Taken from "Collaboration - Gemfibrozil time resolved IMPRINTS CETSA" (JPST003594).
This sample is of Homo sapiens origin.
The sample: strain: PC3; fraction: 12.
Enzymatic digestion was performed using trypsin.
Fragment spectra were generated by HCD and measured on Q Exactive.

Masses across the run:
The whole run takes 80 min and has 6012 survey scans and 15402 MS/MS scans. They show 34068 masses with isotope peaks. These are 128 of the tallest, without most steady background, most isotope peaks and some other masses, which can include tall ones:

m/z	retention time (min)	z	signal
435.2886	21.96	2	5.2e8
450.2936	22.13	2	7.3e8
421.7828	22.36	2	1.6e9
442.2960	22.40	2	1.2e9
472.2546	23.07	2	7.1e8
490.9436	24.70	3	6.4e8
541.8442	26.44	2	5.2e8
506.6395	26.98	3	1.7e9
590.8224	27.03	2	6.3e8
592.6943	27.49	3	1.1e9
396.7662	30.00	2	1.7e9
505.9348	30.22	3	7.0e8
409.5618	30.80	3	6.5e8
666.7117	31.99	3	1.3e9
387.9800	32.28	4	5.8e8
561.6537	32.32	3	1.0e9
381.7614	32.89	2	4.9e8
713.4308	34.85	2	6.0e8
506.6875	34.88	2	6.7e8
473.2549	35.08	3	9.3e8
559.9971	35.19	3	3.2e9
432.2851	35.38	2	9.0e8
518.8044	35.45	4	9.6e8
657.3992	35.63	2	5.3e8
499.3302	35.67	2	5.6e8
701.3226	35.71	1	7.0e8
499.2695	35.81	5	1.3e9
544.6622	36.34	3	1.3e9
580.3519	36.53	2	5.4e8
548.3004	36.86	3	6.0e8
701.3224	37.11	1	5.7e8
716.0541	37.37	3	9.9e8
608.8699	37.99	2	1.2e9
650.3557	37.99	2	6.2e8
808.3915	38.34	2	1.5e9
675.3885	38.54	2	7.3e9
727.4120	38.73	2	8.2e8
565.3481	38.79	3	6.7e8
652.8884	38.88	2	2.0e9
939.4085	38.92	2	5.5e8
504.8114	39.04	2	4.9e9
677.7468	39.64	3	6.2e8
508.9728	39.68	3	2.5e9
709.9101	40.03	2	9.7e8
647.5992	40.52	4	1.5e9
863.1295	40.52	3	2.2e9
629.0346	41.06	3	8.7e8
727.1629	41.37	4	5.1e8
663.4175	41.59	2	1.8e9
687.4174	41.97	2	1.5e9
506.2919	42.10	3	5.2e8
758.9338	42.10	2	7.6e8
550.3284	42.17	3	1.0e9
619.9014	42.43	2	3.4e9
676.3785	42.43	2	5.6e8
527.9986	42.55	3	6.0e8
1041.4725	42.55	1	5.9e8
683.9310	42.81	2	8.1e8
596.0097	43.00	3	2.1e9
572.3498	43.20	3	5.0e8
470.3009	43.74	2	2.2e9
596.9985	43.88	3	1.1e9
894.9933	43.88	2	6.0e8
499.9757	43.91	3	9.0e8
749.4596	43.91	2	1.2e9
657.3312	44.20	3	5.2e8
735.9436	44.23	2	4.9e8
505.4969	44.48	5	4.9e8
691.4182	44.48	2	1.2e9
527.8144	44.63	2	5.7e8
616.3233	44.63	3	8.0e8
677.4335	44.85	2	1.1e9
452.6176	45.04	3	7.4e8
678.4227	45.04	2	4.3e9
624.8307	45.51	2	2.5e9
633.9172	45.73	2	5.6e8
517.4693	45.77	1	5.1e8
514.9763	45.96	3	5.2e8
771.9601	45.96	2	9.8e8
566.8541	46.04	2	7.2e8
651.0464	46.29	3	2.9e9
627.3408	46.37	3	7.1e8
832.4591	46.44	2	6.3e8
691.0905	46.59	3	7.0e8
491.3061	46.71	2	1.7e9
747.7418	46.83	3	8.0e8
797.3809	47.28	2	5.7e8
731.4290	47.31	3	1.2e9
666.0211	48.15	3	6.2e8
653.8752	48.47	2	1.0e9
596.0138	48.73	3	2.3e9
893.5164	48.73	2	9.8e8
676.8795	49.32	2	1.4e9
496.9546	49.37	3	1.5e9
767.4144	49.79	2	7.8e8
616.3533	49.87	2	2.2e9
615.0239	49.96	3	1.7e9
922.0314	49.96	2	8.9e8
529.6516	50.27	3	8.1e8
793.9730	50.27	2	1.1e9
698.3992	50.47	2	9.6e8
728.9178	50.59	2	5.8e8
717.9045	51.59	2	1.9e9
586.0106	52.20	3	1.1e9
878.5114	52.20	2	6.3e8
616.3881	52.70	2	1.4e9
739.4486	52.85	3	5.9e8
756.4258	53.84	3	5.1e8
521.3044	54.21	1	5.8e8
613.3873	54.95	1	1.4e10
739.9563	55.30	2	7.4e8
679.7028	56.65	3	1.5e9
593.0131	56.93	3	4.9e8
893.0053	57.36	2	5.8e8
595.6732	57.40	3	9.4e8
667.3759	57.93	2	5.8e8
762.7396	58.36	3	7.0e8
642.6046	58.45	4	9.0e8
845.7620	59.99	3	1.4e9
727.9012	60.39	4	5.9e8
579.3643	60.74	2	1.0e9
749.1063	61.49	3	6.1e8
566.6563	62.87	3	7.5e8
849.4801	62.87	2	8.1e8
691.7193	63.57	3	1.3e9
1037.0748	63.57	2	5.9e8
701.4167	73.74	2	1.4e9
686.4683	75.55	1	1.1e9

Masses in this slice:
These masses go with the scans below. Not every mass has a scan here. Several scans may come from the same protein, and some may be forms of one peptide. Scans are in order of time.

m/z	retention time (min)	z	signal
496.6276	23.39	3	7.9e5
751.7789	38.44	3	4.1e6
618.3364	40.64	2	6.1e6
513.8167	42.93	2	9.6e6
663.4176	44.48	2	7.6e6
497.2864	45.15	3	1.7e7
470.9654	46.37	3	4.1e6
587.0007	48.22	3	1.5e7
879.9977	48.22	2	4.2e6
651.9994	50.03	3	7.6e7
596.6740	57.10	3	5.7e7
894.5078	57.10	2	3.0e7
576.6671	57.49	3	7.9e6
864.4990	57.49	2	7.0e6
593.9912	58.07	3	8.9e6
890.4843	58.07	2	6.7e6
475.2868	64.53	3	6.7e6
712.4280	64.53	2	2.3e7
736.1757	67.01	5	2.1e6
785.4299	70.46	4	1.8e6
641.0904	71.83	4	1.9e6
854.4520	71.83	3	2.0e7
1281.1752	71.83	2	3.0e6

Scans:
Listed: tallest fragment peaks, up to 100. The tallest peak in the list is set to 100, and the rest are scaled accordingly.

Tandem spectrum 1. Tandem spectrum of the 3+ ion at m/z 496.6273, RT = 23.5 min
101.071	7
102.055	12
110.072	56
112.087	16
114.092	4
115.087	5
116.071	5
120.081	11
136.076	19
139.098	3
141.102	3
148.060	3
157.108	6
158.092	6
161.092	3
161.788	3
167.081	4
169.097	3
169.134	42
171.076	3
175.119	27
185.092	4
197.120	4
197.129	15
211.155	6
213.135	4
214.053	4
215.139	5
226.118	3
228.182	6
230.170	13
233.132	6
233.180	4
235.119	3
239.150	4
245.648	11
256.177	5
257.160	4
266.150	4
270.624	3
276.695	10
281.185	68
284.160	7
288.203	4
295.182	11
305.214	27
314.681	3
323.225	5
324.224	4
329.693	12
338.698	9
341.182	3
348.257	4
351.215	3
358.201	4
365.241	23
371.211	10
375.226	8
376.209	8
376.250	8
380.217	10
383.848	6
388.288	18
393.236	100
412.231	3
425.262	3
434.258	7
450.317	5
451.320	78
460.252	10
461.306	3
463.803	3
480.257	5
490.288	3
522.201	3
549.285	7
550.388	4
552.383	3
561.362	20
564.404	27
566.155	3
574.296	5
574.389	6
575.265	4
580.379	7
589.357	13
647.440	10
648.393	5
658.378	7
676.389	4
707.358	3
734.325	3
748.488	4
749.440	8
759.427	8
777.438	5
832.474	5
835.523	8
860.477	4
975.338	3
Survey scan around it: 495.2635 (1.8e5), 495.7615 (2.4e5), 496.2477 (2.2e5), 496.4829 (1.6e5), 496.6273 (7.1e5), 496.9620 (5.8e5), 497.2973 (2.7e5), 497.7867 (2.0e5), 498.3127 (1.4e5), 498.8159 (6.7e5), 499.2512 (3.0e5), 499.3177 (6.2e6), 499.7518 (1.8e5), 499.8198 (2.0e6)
ID: RVHPVSTM(+15.99)IK(+304.21)
Match confidence: confident
Protein: L-lactate dehydrogenase A chain (LDHA, P00338)
What each peak is:
* 393.236 = b_3
* 451.320 = y_1
* 110.072 = H immonium
* 169.134 = int PV-CO
* 305.214 = intact tag
* 564.404 = y_2
* 365.241 = a_3
* 561.362 = a_5
* 112.087 = R-NH3 immonium
* 197.129 = int PV
* 589.357 = b_5
* 329.693 = b_6-H2O^2
* 120.081 = b_2-NH3^2
* 295.182 = b_5^2
* 245.648 = b_4^2
* 380.217 = b_7-H2O^2
* 647.440 = y_3-CH4SO
* 338.698 = b_6^2
* 759.427 = b_7-H2O
* 749.440 = a_7
* 835.523 = y_5-CH4SO
* 375.226 = b_3-H2O
* 376.209 = b_3-NH3
* 658.378 = b_6-H2O
* 284.160 = int PVS
* 228.182 = a_2
* 777.438 = b_7
* 256.177 = b_2
* 648.393 = a_6
* 860.477 = b_8-CH4SO
* 266.150 = int PVS-H2O
* 748.488 = y_4-CH4SO
* 239.150 = b_2-NH3
* 197.120 = b_3^2
* 676.389 = b_6
* 235.119 = int HP
* 490.288 = b_4

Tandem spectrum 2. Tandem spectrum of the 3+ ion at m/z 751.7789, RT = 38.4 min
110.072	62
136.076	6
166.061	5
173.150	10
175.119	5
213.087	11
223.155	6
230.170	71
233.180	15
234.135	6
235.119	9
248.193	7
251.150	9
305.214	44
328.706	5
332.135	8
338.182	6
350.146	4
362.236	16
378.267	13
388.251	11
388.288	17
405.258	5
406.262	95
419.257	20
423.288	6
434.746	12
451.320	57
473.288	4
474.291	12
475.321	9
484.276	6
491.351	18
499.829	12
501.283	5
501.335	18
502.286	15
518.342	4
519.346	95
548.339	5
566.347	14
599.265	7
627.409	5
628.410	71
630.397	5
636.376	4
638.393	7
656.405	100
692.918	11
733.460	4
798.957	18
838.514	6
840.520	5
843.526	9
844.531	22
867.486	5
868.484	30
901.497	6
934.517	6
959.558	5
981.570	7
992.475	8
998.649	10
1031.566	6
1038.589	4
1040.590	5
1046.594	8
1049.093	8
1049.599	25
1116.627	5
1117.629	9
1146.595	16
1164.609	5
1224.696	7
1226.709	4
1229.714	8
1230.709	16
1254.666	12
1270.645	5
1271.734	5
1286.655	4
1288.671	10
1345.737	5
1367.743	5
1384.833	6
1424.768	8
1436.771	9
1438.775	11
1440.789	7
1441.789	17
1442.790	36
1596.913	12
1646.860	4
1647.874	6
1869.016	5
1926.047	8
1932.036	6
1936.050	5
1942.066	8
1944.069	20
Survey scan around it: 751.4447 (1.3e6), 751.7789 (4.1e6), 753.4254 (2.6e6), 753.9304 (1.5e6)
ID: (+304.21)-TLHPDLGTDK(+304.21)DK(+304.21) with an M+1 precursor
Match confidence: probable
Protein: L-lactate dehydrogenase A chain (LDHA, P00338)
What each peak is:
* 656.405 = b_3
* 406.262 = b_1
* 519.346 = b_2
* 628.410 = a_3
* 110.072 = H immonium
* 451.320 = y_1
* 305.214 = intact tag
* 868.484 = b_5
* 501.335 = b_2-H2O
* 798.957 = y_9^2
* 491.351 = a_2
* 566.347 = y_2
* 378.267 = a_1
* 1254.666 = b_9
* 434.746 = b_5^2
* 499.829 = y_3^2
* 1596.913 = y_9
* 213.087 = int PD
* 692.918 = y_7^2
* 998.649 = y_3
* 235.119 = int HP
* 251.150 = int LH
* 981.570 = b_6
* 638.393 = b_3-H2O
* 599.265 = int PDLGTD
* 223.155 = int LH-CO
* 901.497 = b_11^2
* 1384.833 = y_7
* 328.706 = b_3^2
* 1271.734 = y_6
* 548.339 = y_2-H2O
* 867.486 = y_10^2
* 636.376 = y_6^2
* 350.146 = int HPD
* 1038.589 = b_7

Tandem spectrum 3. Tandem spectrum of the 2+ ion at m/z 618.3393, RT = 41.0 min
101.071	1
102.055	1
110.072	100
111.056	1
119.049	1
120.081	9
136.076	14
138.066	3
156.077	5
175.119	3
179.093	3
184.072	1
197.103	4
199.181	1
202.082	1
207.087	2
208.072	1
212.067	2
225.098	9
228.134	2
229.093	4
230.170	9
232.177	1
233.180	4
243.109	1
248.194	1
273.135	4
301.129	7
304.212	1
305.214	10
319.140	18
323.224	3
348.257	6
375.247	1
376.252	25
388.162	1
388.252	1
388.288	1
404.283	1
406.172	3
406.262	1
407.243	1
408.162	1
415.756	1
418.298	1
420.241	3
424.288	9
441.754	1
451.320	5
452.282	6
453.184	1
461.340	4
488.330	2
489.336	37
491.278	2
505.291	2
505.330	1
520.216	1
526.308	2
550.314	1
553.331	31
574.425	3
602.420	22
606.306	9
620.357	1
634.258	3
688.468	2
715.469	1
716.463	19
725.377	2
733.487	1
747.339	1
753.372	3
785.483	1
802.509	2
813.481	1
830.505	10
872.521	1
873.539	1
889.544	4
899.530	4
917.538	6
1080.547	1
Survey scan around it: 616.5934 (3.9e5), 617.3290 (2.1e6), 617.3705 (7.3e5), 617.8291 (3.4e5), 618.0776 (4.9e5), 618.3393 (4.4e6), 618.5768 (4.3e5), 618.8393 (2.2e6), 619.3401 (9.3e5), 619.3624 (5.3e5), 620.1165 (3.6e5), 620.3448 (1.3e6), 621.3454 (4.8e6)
ID: (+304.21)-ALLNNSHY
Match confidence: confident
Protein: Dihydrolipoyl dehydrogenase, mitochondrial (DLD, P09622)
What each peak is:
* 110.072 = H immonium
* 489.336 = b_2
* 376.252 = b_1
* 602.420 = b_3
* 716.463 = b_4
* 319.140 = y_2
* 136.076 = Y immonium
* 305.214 = intact tag
* 830.505 = b_5
* 225.098 = int SH
* 301.129 = y_2-H2O
* 917.538 = b_6
* 348.257 = a_1
* 197.103 = int SH-CO
* 899.530 = b_6-H2O
* 889.544 = a_6
* 229.093 = int NN
* 461.340 = a_2
* 406.172 = y_3
* 574.425 = a_3
* 634.258 = y_5
* 688.468 = a_4
* 802.509 = a_5
* 207.087 = int SH-H2O
* 228.134 = int LN
* 813.481 = b_5-NH3
* 184.072 = int NS-H2O
* 388.162 = y_3-H2O
* 520.216 = y_4
* 202.082 = int NS
* 453.184 = int NNSH
* 747.339 = y_6

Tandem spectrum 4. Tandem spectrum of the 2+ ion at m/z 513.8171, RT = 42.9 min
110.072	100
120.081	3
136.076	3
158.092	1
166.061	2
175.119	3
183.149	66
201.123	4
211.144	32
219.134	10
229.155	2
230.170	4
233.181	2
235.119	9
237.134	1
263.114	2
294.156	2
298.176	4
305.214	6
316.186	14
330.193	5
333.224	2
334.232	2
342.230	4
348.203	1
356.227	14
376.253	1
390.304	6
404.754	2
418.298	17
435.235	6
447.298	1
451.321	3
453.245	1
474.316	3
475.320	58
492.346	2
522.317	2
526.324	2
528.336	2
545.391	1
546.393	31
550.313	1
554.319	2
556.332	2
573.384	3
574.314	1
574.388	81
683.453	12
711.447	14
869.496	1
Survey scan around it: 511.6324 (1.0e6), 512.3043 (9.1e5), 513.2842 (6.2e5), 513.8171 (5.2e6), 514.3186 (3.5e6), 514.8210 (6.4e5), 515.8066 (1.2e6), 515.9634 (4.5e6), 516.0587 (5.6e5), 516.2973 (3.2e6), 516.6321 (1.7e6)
ID: (+304.21)-LGVHPLS
Match confidence: probable
Protein: L-lactate dehydrogenase A chain (LDHA, P00338)
What each peak is:
* 110.072 = H immonium
* 574.388 = b_3
* 183.149 = int PL-CO
* 475.320 = b_2
* 211.144 = int PL
* 546.393 = a_3
* 418.298 = b_1
* 711.447 = b_4
* 316.186 = y_3
* 356.227 = b_4^2
* 683.453 = a_4
* 219.134 = y_2
* 235.119 = int HP
* 305.214 = intact tag
* 435.235 = y_4-H2O
* 390.304 = a_1
* 298.176 = y_3-H2O
* 201.123 = y_2-H2O
* 404.754 = b_5^2
* 294.156 = int GVH
* 453.245 = y_4
* 237.134 = int VH
* 348.203 = int HPL

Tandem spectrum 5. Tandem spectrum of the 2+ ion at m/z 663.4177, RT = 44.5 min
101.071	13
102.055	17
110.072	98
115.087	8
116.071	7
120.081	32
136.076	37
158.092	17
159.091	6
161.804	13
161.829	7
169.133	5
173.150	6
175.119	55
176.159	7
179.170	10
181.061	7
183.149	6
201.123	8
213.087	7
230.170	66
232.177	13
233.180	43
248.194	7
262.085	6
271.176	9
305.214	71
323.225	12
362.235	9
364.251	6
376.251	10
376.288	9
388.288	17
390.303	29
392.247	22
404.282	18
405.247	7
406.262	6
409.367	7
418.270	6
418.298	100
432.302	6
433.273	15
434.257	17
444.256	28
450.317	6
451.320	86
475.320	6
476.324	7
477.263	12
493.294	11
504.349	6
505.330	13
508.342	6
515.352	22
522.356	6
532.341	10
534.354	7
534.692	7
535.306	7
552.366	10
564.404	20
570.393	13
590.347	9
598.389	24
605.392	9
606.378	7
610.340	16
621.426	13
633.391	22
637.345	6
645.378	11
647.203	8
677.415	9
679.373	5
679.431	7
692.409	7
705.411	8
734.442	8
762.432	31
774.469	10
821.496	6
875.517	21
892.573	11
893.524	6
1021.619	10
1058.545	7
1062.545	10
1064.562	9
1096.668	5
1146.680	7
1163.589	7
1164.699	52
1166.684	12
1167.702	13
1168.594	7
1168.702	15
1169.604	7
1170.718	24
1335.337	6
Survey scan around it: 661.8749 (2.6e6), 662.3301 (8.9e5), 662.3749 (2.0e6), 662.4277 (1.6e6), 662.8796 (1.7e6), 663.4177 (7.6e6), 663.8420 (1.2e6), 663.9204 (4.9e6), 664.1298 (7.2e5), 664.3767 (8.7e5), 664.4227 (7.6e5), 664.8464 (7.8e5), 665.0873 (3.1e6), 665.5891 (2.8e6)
ID: (+304.21)-ETGLGLK(+304.21)
Match confidence: probable
Protein: Syntaxin-binding protein 4 (STXBP4, Q6ZWJ1)
What each peak is:
* 451.320 = y_1
* 305.214 = intact tag
* 762.432 = b_5
* 875.517 = b_6
* 564.404 = y_2
* 434.257 = b_1
* 102.055 = E immonium
* 621.426 = y_3
* 892.573 = y_6
* 677.415 = a_4
* 705.411 = b_4
* 734.442 = a_5
* 535.306 = b_2
* 406.262 = a_1

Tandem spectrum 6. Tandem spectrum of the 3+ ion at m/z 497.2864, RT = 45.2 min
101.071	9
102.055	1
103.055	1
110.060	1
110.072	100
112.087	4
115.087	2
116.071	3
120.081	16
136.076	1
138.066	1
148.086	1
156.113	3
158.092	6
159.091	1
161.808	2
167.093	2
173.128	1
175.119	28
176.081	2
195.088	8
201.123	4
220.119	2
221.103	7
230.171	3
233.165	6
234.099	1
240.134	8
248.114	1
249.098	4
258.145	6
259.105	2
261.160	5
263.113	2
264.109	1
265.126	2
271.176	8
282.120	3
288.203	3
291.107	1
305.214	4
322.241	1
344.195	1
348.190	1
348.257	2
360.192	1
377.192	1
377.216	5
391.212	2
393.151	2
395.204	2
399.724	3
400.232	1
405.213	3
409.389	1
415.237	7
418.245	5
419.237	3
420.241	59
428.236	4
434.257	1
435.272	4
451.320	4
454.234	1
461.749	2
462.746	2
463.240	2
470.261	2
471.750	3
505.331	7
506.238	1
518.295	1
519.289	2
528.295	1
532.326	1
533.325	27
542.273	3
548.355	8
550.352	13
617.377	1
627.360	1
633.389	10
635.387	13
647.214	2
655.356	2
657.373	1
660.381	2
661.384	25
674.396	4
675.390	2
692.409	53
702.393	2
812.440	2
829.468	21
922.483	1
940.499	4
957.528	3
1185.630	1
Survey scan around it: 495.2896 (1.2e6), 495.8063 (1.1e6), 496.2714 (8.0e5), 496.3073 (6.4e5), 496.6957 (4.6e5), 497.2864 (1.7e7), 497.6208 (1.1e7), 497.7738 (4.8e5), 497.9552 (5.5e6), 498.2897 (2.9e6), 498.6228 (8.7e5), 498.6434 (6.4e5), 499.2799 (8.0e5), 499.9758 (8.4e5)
ID: (+304.21)-DLQHGSLFLR
Match confidence: confident
Protein: L-lactate dehydrogenase A chain (LDHA, P00338)
What each peak is:
* 110.072 = H immonium
* 420.241 = b_1
* 692.409 = y_6
* 175.119 = y_1
* 533.325 = b_2
* 661.384 = b_3
* 829.468 = y_7
* 120.081 = F immonium
* 635.387 = y_5
* 633.389 = a_3
* 101.071 = Q immonium
* 240.134 = int GSL-H2O
* 195.088 = int HG
* 271.176 = y_2-NH3
* 548.355 = y_4
* 505.331 = a_2
* 415.237 = y_7^2
* 233.165 = int LF-CO
* 258.145 = int GSL
* 158.092 = y_1-NH3
* 418.245 = y_3-NH3
* 261.160 = int LF
* 940.499 = y_8-NH3
* 112.087 = R-NH3 immonium
* 428.236 = b_5^2
* 435.272 = y_3
* 674.396 = y_6-H2O
* 201.123 = int SL
* 305.214 = intact tag
* 399.724 = b_4^2
* 957.528 = y_8
* 288.203 = y_2
* 471.750 = b_6^2
* 282.120 = int HGS
* 405.213 = int GSLF
* 395.204 = int HGSL
* 812.440 = y_7-NH3
* 462.746 = b_6-H2O^2
* 391.212 = b_4-NH3^2
* 463.240 = b_6-NH3^2
* 470.261 = y_8-H2O^2
* 519.289 = b_7-H2O^2
* 167.093 = int HG-CO
* 173.128 = int SL-CO
* 617.377 = y_5-H2O
* 264.109 = int HGS-H2O
* 1185.630 = b_8-NH3
* 528.295 = b_7^2
* 348.190 = int SLF

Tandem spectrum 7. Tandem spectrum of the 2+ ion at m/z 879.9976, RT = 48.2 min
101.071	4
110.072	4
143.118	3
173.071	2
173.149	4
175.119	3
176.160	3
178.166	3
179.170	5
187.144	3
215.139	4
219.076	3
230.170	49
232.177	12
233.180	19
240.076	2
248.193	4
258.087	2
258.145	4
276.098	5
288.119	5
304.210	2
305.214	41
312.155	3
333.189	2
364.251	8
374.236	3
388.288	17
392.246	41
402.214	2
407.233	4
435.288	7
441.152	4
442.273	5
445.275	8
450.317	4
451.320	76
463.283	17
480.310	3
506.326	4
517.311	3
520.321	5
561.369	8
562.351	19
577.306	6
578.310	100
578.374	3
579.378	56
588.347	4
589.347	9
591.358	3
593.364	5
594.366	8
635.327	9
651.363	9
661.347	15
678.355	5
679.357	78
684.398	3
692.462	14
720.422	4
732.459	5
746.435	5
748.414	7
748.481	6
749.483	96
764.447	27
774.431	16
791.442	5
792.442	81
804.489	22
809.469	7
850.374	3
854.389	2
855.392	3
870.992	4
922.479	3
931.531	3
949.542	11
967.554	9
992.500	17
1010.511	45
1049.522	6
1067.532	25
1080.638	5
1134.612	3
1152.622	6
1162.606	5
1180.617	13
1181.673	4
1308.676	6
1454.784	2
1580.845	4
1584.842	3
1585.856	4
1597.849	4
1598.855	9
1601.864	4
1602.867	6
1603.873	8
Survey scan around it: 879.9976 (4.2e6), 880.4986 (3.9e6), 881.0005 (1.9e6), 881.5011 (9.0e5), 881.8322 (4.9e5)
ID: (+304.21)-SADTLW(+31.99)GIQK(+304.21)
Match confidence: probable
Protein: L-lactate dehydrogenase A chain (LDHA, P00338)
What each peak is:
* 578.310 = b_3
* 749.483 = y_4
* 792.442 = b_5
* 679.357 = b_4
* 451.320 = y_1
* 579.378 = y_2
* 1010.511 = b_6
* 305.214 = intact tag
* 392.246 = b_1
* 764.447 = a_5
* 1067.532 = b_7
* 562.351 = y_2-NH3
* 992.500 = b_6-H2O
* 463.283 = b_2
* 774.431 = b_5-H2O
* 661.347 = b_4-H2O
* 692.462 = y_3
* 1180.617 = b_8
* 651.363 = a_4
* 967.554 = y_5
* 364.251 = a_1
* 445.275 = b_2-H2O
* 561.369 = y_2-H2O
* 435.288 = a_2
* 1308.676 = b_9
* 1152.622 = a_8
* 1049.522 = b_7-H2O
* 1080.638 = y_6
* 288.119 = int ADT
* 276.098 = int W(+31.99)G
* 1162.606 = b_8-H2O
* 732.459 = y_4-NH3
* 101.071 = Q immonium
* 1181.673 = y_7
* 870.992 = precursor-H2O^2
* 215.139 = int TL
* 187.144 = int TL-CO

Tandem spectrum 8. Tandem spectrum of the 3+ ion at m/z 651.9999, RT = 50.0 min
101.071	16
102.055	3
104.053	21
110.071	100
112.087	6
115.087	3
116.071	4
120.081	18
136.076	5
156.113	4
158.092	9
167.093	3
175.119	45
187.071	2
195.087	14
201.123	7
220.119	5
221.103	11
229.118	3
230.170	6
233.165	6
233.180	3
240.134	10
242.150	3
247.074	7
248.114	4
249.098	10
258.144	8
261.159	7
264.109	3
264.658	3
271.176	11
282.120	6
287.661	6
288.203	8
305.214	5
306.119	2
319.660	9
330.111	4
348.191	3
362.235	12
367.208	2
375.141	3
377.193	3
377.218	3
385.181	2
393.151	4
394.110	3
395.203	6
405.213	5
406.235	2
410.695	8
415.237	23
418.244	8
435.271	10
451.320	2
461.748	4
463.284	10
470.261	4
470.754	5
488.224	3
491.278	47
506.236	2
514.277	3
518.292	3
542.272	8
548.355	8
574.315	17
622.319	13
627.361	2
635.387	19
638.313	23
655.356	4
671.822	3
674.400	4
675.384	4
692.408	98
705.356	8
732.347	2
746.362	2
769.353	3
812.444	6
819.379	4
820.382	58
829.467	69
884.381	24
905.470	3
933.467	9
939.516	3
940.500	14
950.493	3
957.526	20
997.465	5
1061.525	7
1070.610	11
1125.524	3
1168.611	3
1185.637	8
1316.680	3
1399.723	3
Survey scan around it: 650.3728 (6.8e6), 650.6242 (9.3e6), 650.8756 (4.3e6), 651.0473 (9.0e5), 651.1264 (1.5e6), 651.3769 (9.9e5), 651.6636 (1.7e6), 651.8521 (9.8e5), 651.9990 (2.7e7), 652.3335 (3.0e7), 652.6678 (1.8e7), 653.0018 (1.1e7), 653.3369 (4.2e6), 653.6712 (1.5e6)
Compared with scan 6, the neutral mass is about 464.14 Da heavier. Recurring here: scan 6's y_2, y_3, y_4, y_5, y_6, y_7, y_7^2 and y_8. Moved by the same mass: that scan's b_1 to 884.381 (b_5 here), b_2 to 997.465 (b_6 here), b_3 to 1125.524 (b_7 here).
ID: (+304.21)-GEM(+15.99)MDLQHGSLFLR
Match confidence: probable
Other possibilities: (+304.21)-GEMM(+15.99)DLQHGSLFLR (unlikely)
The peaks do not settle the modification site.
Protein: L-lactate dehydrogenase A chain (LDHA, P00338)
What each peak is for the leading candidate:
* 110.071 = H immonium
* 692.408 = y_6
* 829.467 = y_7
* 820.382 = b_5-CH4SO
* 491.278 = b_2
* 175.119 = y_1
* 884.381 = b_5
* 415.237 = y_7^2
* 638.313 = b_3
* 104.053 = M immonium
* 957.526 = y_8
* 635.387 = y_5
* 120.081 = F immonium
* 574.315 = b_3-CH4SO
* 101.071 = Q immonium
* 195.087 = int HG
* 940.500 = y_8-NH3
* 362.235 = b_1
* 1070.610 = y_9
* 271.176 = y_2-NH3
* 435.271 = y_3
* 463.284 = a_2
* 240.134 = int GSL-H2O
* 158.092 = y_1-NH3
* 933.467 = b_6-CH4SO
* 548.355 = y_4
* 705.356 = b_4-CH4SO
* 258.144 = int GSL
* 418.244 = y_3-NH3
* 288.203 = y_2
* 1185.637 = y_10
* 261.159 = int LF
* 247.074 = int MD
* 1061.525 = b_7-CH4SO
* 201.123 = int SL
* 812.444 = y_7-NH3
* 233.165 = int LF-CO
* 112.087 = R-NH3 immonium
* 282.120 = int HGS
* 395.203 = int HGSL
* 405.213 = int GSLF
* 305.214 = intact tag
* 997.465 = b_6
* 470.754 = y_8-NH3^2
* 470.261 = y_8-H2O^2
* 674.400 = y_6-H2O
* 675.384 = y_6-NH3
* 1125.524 = b_7
* 394.110 = int M(+15.99)MD
* 939.516 = y_8-H2O
* 1316.680 = y_11
* 769.353 = b_4
* 167.093 = int HG-CO
* 102.055 = E immonium
* 348.191 = int SLF
* 229.118 = int DL
* 242.150 = int LQ
* 264.109 = int HGS-H2O
* 1168.611 = y_10-NH3
* 406.235 = y_7-H2O^2

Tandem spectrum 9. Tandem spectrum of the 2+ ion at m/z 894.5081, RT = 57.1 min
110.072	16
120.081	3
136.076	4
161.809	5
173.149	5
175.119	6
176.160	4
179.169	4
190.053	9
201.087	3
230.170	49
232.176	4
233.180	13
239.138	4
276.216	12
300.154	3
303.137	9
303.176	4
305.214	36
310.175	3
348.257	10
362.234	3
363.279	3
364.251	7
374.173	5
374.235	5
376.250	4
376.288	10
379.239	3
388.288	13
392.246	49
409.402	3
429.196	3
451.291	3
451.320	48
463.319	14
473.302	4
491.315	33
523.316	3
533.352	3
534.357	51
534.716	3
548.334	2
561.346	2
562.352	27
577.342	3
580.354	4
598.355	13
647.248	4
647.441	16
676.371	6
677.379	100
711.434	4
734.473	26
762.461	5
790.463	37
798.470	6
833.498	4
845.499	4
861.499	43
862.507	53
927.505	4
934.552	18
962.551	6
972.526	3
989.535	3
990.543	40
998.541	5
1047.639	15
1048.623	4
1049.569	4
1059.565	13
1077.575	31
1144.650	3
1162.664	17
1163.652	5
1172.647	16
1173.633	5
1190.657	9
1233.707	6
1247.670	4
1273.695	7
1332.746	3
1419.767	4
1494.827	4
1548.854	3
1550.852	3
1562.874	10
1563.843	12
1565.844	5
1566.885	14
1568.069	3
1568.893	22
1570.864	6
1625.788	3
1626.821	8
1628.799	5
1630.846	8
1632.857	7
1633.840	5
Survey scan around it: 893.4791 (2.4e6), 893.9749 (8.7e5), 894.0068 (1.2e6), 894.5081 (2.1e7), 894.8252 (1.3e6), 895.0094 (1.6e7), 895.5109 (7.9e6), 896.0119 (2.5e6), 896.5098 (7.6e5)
ID: (+304.21)-SVADLAESIM(+15.99)K(+304.21)
Match confidence: confident
Protein: L-lactate dehydrogenase A chain (LDHA, P00338)
What each peak is:
* 677.379 = b_4
* 862.507 = precursor-CH4SO^2
* 534.357 = a_3
* 392.246 = b_1
* 451.320 = y_1
* 861.499 = b_6
* 990.543 = b_7
* 790.463 = b_5
* 305.214 = intact tag
* 491.315 = b_2
* 1077.575 = b_8
* 562.352 = b_3
* 734.473 = y_4-CH4SO
* 934.552 = y_6-CH4SO
* 1162.664 = a_9
* 1172.647 = b_9-H2O
* 647.441 = y_3-CH4SO
* 1047.639 = y_7-CH4SO
* 463.319 = a_2
* 1059.565 = b_8-H2O
* 598.355 = y_2
* 1190.657 = b_9
* 1273.695 = b_10-CH4SO
* 364.251 = a_1
* 962.551 = a_7
* 1233.707 = y_9-CH4SO
* 798.470 = y_4
* 927.505 = y_5
* 473.302 = b_2-H2O
* 711.434 = y_3
* 201.087 = int AE
* 300.154 = int ADL
* 429.196 = int DLAE
* 972.526 = b_7-H2O

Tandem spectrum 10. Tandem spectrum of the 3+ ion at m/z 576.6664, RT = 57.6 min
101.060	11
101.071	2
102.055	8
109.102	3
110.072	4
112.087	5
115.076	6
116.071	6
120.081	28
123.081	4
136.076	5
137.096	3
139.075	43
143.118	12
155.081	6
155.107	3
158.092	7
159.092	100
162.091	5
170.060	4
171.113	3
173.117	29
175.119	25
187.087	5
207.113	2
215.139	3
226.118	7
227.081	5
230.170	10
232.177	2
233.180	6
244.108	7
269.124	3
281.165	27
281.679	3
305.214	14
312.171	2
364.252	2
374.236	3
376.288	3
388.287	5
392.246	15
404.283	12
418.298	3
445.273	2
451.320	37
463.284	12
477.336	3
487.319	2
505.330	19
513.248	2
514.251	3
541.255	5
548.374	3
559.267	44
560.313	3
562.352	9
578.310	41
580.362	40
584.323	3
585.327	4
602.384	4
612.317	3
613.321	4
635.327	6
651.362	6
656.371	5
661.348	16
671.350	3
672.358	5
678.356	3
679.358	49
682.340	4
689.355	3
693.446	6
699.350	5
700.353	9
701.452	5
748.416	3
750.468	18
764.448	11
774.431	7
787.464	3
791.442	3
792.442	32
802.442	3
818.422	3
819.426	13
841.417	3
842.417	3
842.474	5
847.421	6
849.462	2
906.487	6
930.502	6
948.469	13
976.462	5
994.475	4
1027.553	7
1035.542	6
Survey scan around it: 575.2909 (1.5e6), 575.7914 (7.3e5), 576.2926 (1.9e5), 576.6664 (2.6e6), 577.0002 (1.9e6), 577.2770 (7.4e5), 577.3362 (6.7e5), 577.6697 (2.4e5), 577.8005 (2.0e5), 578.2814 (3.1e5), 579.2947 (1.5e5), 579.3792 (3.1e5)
Relative to scan 7, the neutral mass is about 31.00 Da lighter. Recurring here: scan 7's b_1, b_2, b_3, b_4, b_5 and y_1.
ID: (+304.21)-SADTLWGIQ(+0.98)K(+304.21)
Match confidence: confident
Protein: L-lactate dehydrogenase A chain (LDHA, P00338)
What each peak is:
* 159.092 = W immonium
* 679.358 = b_4
* 578.310 = b_3
* 580.362 = y_2
* 451.320 = y_1
* 792.442 = b_5
* 750.468 = y_4
* 661.348 = b_4-H2O
* 392.246 = b_1
* 305.214 = intact tag
* 463.284 = b_2
* 764.448 = a_5
* 562.352 = y_2-H2O
* 774.431 = b_5-H2O
* 693.446 = y_3
* 651.362 = a_4
* 1035.542 = b_7
* 445.273 = b_2-H2O
* 364.252 = a_1

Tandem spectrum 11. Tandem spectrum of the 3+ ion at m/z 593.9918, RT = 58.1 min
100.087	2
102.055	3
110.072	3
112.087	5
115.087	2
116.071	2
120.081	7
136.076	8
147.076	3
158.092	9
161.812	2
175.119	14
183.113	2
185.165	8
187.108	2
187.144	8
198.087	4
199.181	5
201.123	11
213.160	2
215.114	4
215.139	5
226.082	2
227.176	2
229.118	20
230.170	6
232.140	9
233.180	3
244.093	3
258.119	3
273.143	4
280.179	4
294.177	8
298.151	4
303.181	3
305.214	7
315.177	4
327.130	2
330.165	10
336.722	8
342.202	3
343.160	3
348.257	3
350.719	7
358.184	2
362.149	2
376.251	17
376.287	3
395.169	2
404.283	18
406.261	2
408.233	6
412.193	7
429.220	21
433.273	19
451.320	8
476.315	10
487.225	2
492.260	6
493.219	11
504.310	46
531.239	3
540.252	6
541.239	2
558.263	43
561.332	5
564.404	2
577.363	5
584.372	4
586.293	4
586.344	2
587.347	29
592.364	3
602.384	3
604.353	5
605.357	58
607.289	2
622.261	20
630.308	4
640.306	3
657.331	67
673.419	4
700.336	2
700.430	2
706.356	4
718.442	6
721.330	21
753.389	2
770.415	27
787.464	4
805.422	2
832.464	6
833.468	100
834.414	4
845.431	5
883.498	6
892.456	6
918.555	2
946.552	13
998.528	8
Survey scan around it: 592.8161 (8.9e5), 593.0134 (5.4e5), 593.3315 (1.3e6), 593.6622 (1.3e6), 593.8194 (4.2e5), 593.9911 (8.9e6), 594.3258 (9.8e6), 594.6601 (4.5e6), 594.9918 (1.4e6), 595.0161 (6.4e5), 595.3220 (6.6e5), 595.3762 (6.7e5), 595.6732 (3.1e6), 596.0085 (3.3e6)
ID: (+304.21)-AGATLDLLVENM(+15.99)GR
Match confidence: confident
Protein: Beta-galactosidase (GLB1, P16278)
What each peak is:
* 833.468 = b_6
* 657.331 = y_6-CH4SO
* 605.357 = b_4
* 504.310 = b_3
* 558.263 = y_5-CH4SO
* 587.347 = b_4-H2O
* 770.415 = y_7-CH4SO
* 429.220 = y_4-CH4SO
* 721.330 = y_6
* 229.118 = int LD
* 622.261 = y_5
* 433.273 = b_2
* 376.251 = b_1
* 175.119 = y_1
* 946.552 = b_7
* 201.123 = int LD-CO
* 493.219 = y_4
* 330.165 = int TLD
* 476.315 = a_3
* 158.092 = y_1-NH3
* 232.140 = y_2
* 998.528 = y_9-CH4SO
* 187.144 = int TL-CO
* 185.165 = int LV-CO
* 305.214 = intact tag
* 718.442 = b_5
* 883.498 = y_8-CH4SO
* 199.181 = int LL-CO
* 112.087 = R-NH3 immonium
* 577.363 = a_4
* 215.139 = int TL
* 834.414 = y_7
* 215.114 = y_2-NH3
* 315.177 = y_3-CH4SO
* 343.160 = int VEN
* 102.055 = E immonium
* 348.257 = a_1
* 342.202 = int LDL
* 244.093 = int EN
* 700.430 = b_5-H2O
* 213.160 = int LV
* 362.149 = y_3-NH3
* 918.555 = a_7
* 226.082 = int EN-H2O
* 227.176 = int LL

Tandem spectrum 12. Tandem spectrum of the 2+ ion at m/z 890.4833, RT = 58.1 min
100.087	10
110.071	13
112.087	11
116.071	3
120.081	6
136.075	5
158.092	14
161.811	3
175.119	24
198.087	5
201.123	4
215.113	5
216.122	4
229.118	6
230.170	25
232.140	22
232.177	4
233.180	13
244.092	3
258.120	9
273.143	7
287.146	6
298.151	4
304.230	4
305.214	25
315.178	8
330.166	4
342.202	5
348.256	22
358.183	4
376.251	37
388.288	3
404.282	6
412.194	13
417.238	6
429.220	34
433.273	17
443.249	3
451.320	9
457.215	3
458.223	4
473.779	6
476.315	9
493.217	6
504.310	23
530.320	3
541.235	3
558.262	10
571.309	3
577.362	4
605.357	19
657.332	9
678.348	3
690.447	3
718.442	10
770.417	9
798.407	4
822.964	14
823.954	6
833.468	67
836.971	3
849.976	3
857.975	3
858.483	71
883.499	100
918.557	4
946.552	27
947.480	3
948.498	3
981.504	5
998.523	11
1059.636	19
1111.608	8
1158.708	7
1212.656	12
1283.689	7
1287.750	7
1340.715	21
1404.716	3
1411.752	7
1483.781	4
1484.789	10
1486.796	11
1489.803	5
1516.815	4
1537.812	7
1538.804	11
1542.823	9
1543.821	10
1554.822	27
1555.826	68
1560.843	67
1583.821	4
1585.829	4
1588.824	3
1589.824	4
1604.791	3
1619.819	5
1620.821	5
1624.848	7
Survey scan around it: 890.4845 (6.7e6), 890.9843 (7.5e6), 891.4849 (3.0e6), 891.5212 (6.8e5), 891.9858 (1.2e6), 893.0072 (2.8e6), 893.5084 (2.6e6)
Same neutral mass as scan 11, at another charge and at about the same time. The peaks in common include scan 11's b_3, b_4, b_5, b_6, b_7, y_1, y_2 and y_4.
ID: (+304.21)-AGATLDLLVENM(+15.99)GR
Match confidence: confident
Protein: Beta-galactosidase (GLB1, P16278)
What each peak is:
* 883.499 = y_8-CH4SO
* 858.483 = precursor-CH4SO^2
* 833.468 = b_6
* 376.251 = b_1
* 429.220 = y_4-CH4SO
* 946.552 = b_7
* 305.214 = intact tag
* 175.119 = y_1
* 504.310 = b_3
* 348.256 = a_1
* 232.140 = y_2
* 1340.715 = y_13-CH4SO
* 1059.636 = b_8
* 605.357 = b_4
* 433.273 = b_2
* 158.092 = y_1-NH3
* 1212.656 = y_11-CH4SO
* 998.523 = y_9-CH4SO
* 112.087 = R-NH3 immonium
* 558.262 = y_5-CH4SO
* 718.442 = b_5
* 770.417 = y_7-CH4SO
* 476.315 = a_3
* 657.332 = y_6-CH4SO
* 1111.608 = y_10-CH4SO
* 315.178 = y_3-CH4SO
* 1158.708 = b_9
* 1283.689 = y_12-CH4SO
* 1287.750 = b_10
* 493.217 = y_4
* 215.113 = y_2-NH3
* 342.202 = int LDL
* 577.362 = a_4
* 1589.824 = b_13-NH3 13C
* 330.166 = int TLD
* 918.557 = a_7
* 1588.824 = b_13-NH3
* 443.249 = int TLDL
* 690.447 = a_5
* 1404.716 = y_13

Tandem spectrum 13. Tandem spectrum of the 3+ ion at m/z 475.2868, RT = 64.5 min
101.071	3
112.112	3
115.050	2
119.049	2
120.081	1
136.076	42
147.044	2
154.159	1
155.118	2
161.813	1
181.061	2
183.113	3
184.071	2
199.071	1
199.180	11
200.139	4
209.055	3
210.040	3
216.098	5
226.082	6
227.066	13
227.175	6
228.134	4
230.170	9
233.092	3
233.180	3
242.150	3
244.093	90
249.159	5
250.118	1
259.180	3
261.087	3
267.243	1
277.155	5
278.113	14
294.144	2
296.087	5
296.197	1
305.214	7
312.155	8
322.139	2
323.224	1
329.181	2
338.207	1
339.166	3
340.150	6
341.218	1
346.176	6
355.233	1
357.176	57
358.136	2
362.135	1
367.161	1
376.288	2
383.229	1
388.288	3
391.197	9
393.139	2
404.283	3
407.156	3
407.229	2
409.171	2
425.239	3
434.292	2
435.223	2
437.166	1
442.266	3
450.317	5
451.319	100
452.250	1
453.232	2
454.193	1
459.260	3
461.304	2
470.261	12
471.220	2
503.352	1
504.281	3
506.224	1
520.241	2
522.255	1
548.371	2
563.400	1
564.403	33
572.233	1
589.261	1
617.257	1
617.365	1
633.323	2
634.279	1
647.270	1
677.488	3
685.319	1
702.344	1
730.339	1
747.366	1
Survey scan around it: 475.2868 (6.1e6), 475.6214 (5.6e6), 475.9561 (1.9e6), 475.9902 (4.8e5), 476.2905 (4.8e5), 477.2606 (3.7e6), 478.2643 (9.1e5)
ID: DQLIYNLLK(+304.21)
Match confidence: confident
Protein: L-lactate dehydrogenase A chain (LDHA, P00338)
What each peak is:
* 451.319 = y_1
* 244.093 = b_2
* 357.176 = b_3
* 136.076 = Y immonium
* 564.403 = y_2
* 278.113 = int YN
* 227.066 = b_2-NH3
* 470.261 = b_4
* 199.180 = int LI-CO
* 391.197 = int IYN
* 305.214 = intact tag
* 227.175 = int LI
* 340.150 = b_3-NH3
* 226.082 = b_2-H2O
* 249.159 = int IY-CO
* 277.155 = int IY
* 216.098 = a_2
* 200.139 = int NL-CO
* 228.134 = int NL
* 504.281 = int LIYN
* 242.150 = int QL
* 442.266 = a_4
* 339.166 = b_3-H2O
* 677.488 = y_3
* 101.071 = Q immonium
* 329.181 = a_3
* 633.323 = b_5
* 453.232 = b_4-NH3
* 434.292 = y_1-NH3
* 730.339 = b_6-NH3
* 341.218 = int NLL
* 250.118 = int YN-CO
* 747.366 = b_6
* 452.250 = b_4-H2O
* 355.233 = int QLI

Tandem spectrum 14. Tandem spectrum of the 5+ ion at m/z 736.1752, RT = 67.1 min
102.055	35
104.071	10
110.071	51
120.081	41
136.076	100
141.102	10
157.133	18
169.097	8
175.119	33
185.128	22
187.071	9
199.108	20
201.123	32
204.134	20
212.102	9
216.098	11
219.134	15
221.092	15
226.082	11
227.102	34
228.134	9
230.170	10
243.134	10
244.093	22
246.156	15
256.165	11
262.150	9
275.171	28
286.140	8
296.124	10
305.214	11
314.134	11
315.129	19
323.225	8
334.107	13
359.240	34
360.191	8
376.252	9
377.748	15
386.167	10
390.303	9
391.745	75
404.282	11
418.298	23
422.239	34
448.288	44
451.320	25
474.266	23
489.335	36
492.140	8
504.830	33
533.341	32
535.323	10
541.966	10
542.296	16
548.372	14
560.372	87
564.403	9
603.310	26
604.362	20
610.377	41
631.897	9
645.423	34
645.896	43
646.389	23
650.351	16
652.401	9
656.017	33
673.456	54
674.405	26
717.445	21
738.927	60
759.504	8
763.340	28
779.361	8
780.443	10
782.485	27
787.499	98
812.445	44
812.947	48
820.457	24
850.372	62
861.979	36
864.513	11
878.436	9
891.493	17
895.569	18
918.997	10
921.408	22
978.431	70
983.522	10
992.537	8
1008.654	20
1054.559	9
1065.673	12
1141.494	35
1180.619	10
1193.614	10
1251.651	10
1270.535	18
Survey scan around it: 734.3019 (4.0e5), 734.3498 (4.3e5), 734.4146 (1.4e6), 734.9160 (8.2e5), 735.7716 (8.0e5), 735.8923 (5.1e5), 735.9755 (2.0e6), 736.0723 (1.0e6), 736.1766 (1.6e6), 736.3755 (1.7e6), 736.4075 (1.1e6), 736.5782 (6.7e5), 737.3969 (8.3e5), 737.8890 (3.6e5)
ID: (+304.21)-VLGAHILGPGAGEM(+15.99)VNEAALALEYGASC(+57.02)EDIAR with an M+2 precursor
Match confidence: confident
Protein: Dihydrolipoyl dehydrogenase, mitochondrial (DLD, P09622)
What each peak is:
* 136.076 = Y immonium
* 391.745 = b_5^2
* 978.431 = y_9
* 850.372 = y_7
* 738.927 = b_13^2
* 110.071 = H immonium
* 812.947 = b_14^2 13C
* 812.445 = b_14^2
* 448.288 = b_6^2
* 645.896 = b_11^2
* 610.377 = b_10^2
* 861.979 = b_15^2
* 102.055 = E immonium
* 1141.494 = y_10
* 359.240 = y_3
* 645.423 = b_4
* 504.830 = b_7^2
* 175.119 = y_1
* 533.341 = b_8^2
* 763.340 = y_6
* 782.485 = b_5
* 674.405 = b_12^2
* 603.310 = y_5
* 474.266 = y_4
* 244.093 = int NE
* 185.128 = int AL
* 921.408 = y_8
* 1008.654 = b_7
* 315.129 = int NEA
* 895.569 = b_6
* 157.133 = int AL-CO
* 1270.535 = y_11
* 221.092 = int YG
* 246.156 = y_2
* 334.107 = int GEM(+15.99)
* 1065.673 = b_8
* 305.214 = intact tag
* 404.282 = b_1
* 256.165 = int AAL
* 216.098 = int GAS
* 226.082 = int NE-H2O
* 918.997 = b_16^2
* 243.134 = int LE
* 386.167 = int NEAA
* 983.522 = b_17^2
* 187.071 = int GE
* 212.102 = int GPG
* 1054.559 = b_19^2
* 492.140 = int SC(+57.02)ED

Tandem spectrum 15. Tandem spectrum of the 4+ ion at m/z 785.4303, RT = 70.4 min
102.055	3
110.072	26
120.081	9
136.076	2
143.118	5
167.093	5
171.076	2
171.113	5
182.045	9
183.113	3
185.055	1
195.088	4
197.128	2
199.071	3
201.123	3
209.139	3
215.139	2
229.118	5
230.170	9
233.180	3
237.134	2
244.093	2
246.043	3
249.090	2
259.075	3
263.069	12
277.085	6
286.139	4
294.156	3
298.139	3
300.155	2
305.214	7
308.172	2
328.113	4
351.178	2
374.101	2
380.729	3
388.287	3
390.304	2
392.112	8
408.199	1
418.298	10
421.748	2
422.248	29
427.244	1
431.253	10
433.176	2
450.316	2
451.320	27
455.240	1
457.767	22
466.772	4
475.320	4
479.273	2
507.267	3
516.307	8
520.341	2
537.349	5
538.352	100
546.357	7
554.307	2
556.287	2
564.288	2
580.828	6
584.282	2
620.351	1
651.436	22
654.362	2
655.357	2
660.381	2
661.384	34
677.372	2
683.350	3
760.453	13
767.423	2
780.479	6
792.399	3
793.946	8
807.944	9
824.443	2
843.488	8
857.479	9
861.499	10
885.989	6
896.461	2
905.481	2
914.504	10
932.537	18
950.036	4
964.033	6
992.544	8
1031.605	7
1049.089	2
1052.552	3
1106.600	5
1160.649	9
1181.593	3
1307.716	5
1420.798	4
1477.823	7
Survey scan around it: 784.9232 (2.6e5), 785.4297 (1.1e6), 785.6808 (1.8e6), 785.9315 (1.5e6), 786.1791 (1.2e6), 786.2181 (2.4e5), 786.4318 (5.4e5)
ID: (+304.21)-LGADVTAVEFLGHVGGVGIDM(+15.99)EISK(+304.21)
Match confidence: confident
Protein: Dihydrolipoyl dehydrogenase, mitochondrial (DLD, P09622)
What each peak is:
* 538.352 = y_2
* 661.384 = b_4
* 451.320 = y_1
* 110.072 = H immonium
* 651.436 = y_3
* 932.537 = b_7
* 760.453 = b_5
* 263.069 = int DM(+15.99)
* 861.499 = b_6
* 418.298 = b_1
* 914.504 = b_16^2
* 807.944 = b_13^2
* 1160.649 = b_9
* 120.081 = F immonium
* 857.479 = b_14^2
* 392.112 = int DM(+15.99)E
* 843.488 = b_6-H2O
* 992.544 = b_18^2
* 1031.605 = b_8
* 546.357 = b_3
* 1477.823 = b_12
* 305.214 = intact tag
* 277.085 = int M(+15.99)E
* 780.479 = y_4
* 964.033 = b_17^2
* 885.989 = b_15^2
* 143.118 = int AV-CO
* 1106.600 = b_20^2
* 1307.716 = b_10
* 167.093 = int GH-CO
* 171.113 = int AV
* 229.118 = int VE
* 195.088 = int GH
* 475.320 = b_2
* 286.139 = int ADV
* 1420.798 = b_11
* 183.113 = int VT-H2O
* 294.156 = int GHV
* 259.075 = int M(+15.99)E-H2O
* 102.055 = E immonium
* 209.139 = int HV-CO
* 201.123 = int VT
* 249.090 = int M(+15.99)E-CO
* 237.134 = int HV
* 390.304 = a_1
* 520.341 = y_2-H2O
* 1049.089 = b_19^2
* 351.178 = int GHVG
* 308.172 = int LGH
* 374.101 = int DM(+15.99)E-H2O
* 244.093 = int GAD
* 433.176 = int GIDM(+15.99)
* 300.155 = int AVE
* 455.240 = int FLGH

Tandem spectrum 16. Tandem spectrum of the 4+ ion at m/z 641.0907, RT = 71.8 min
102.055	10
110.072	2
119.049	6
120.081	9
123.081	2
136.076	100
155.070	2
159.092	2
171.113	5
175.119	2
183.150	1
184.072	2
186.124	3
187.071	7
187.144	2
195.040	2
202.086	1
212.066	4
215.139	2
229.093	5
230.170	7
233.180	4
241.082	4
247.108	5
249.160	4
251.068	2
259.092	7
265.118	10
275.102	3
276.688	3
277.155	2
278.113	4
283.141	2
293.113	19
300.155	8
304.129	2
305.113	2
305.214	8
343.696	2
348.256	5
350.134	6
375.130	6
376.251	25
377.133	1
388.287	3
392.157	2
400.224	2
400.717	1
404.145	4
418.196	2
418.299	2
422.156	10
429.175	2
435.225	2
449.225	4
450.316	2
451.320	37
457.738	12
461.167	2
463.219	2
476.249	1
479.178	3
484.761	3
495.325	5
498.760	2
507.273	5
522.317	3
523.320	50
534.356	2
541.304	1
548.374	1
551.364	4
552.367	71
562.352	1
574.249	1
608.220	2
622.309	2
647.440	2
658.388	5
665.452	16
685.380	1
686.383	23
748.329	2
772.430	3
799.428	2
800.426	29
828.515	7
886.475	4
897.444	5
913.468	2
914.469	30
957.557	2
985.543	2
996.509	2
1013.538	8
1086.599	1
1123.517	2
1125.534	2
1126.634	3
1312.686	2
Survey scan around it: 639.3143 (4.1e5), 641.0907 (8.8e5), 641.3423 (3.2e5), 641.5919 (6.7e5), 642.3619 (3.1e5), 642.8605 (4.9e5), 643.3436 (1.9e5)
ID: (+304.21)-AFYNNVLGEYEEYITK(+304.21)
Match confidence: confident
Protein: Ornithine aminotransferase, mitochondrial (OAT, P04181)
What each peak is:
* 136.076 = Y immonium
* 552.367 = y_2
* 523.320 = b_2
* 451.320 = y_1
* 914.469 = b_5
* 800.426 = b_4
* 376.251 = b_1
* 686.383 = b_3
* 293.113 = int EY
* 665.452 = y_3
* 265.118 = int EY-CO
* 422.156 = int EYE
* 102.055 = E immonium
* 120.081 = F immonium
* 1013.538 = b_6
* 305.214 = intact tag
* 300.155 = int LGE
* 187.071 = int GE
* 828.515 = y_4
* 259.092 = int EE
* 350.134 = int GEY
* 229.093 = int NN
* 658.388 = a_3
* 495.325 = a_2
* 171.113 = int LG
* 897.444 = b_5-NH3
* 348.256 = a_1
* 404.145 = int EYE-H2O
* 249.160 = int YI-CO
* 886.475 = a_5
* 241.082 = int EE-H2O
* 278.113 = int YN
* 275.102 = int EY-H2O
* 479.178 = int GEYE
* 276.688 = y_2^2
* 772.430 = a_4
* 957.557 = y_5
* 996.509 = b_6-NH3
* 1312.686 = b_9
* 215.139 = int IT
* 534.356 = y_2-H2O
* 647.440 = y_3-H2O
* 463.219 = int LGEY
* 985.543 = a_6
* 277.155 = int YI
* 187.144 = int IT-CO
* 392.157 = int YNN
* 1086.599 = y_6

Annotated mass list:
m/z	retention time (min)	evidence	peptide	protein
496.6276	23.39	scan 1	RVHPVSTM(+15.99)IK(+304.21)	LDHA
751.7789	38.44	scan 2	(+304.21)-TLHPDLGTDK(+304.21)DK(+304.21) with an M+1 precursor	LDHA
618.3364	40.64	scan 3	(+304.21)-ALLNNSHY	DLD
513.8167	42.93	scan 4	(+304.21)-LGVHPLS	LDHA
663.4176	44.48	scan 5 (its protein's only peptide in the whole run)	(+304.21)-ETGLGLK(+304.21)	STXBP4 (rests on one peptide)
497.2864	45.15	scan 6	(+304.21)-DLQHGSLFLR	LDHA
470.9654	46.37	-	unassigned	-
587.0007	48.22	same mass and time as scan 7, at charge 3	(+304.21)-SADTLW(+31.99)GIQK(+304.21)	LDHA
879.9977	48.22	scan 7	(+304.21)-SADTLW(+31.99)GIQK(+304.21)	LDHA
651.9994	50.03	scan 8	(+304.21)-GEM(+15.99)MDLQHGSLFLR (site uncertain)	LDHA
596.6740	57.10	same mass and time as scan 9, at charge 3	(+304.21)-SVADLAESIM(+15.99)K(+304.21)	LDHA
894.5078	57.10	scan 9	(+304.21)-SVADLAESIM(+15.99)K(+304.21)	LDHA
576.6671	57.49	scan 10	(+304.21)-SADTLWGIQ(+0.98)K(+304.21)	LDHA
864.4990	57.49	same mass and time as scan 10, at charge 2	(+304.21)-SADTLWGIQ(+0.98)K(+304.21)	LDHA
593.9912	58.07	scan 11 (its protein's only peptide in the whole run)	(+304.21)-AGATLDLLVENM(+15.99)GR	GLB1 (rests on one peptide)
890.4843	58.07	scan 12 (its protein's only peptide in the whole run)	(+304.21)-AGATLDLLVENM(+15.99)GR	GLB1 (rests on one peptide)
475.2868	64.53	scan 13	DQLIYNLLK(+304.21)	LDHA
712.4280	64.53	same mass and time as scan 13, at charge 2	DQLIYNLLK(+304.21)	LDHA
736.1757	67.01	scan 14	(+304.21)-VLGAHILGPGAGEM(+15.99)VNEAALALEYGASC(+57.02)EDIAR with an M+2 precursor	DLD
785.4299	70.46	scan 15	(+304.21)-LGADVTAVEFLGHVGGVGIDM(+15.99)EISK(+304.21)	DLD
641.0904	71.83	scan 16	(+304.21)-AFYNNVLGEYEEYITK(+304.21)	OAT
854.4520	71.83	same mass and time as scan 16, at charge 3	(+304.21)-AFYNNVLGEYEEYITK(+304.21)	OAT
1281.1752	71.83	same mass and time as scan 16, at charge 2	(+304.21)-AFYNNVLGEYEEYITK(+304.21)	OAT

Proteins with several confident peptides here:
- Scans 1, 2, 4, 6, 7, 8, 9, 10 and 13: 8 peptides of L-lactate dehydrogenase A chain (LDHA, P00338). These scans cover residues 6-14, 60-73, 178-184, 213-224, 255-265, 269-278 and 319-328 of its 332 residues.
- Scans 3, 14 and 15: 3 peptides of Dihydrolipoyl dehydrogenase, mitochondrial (DLD, P09622). These scans cover residues 90-97, 235-259 and 450-482 of its 509 residues.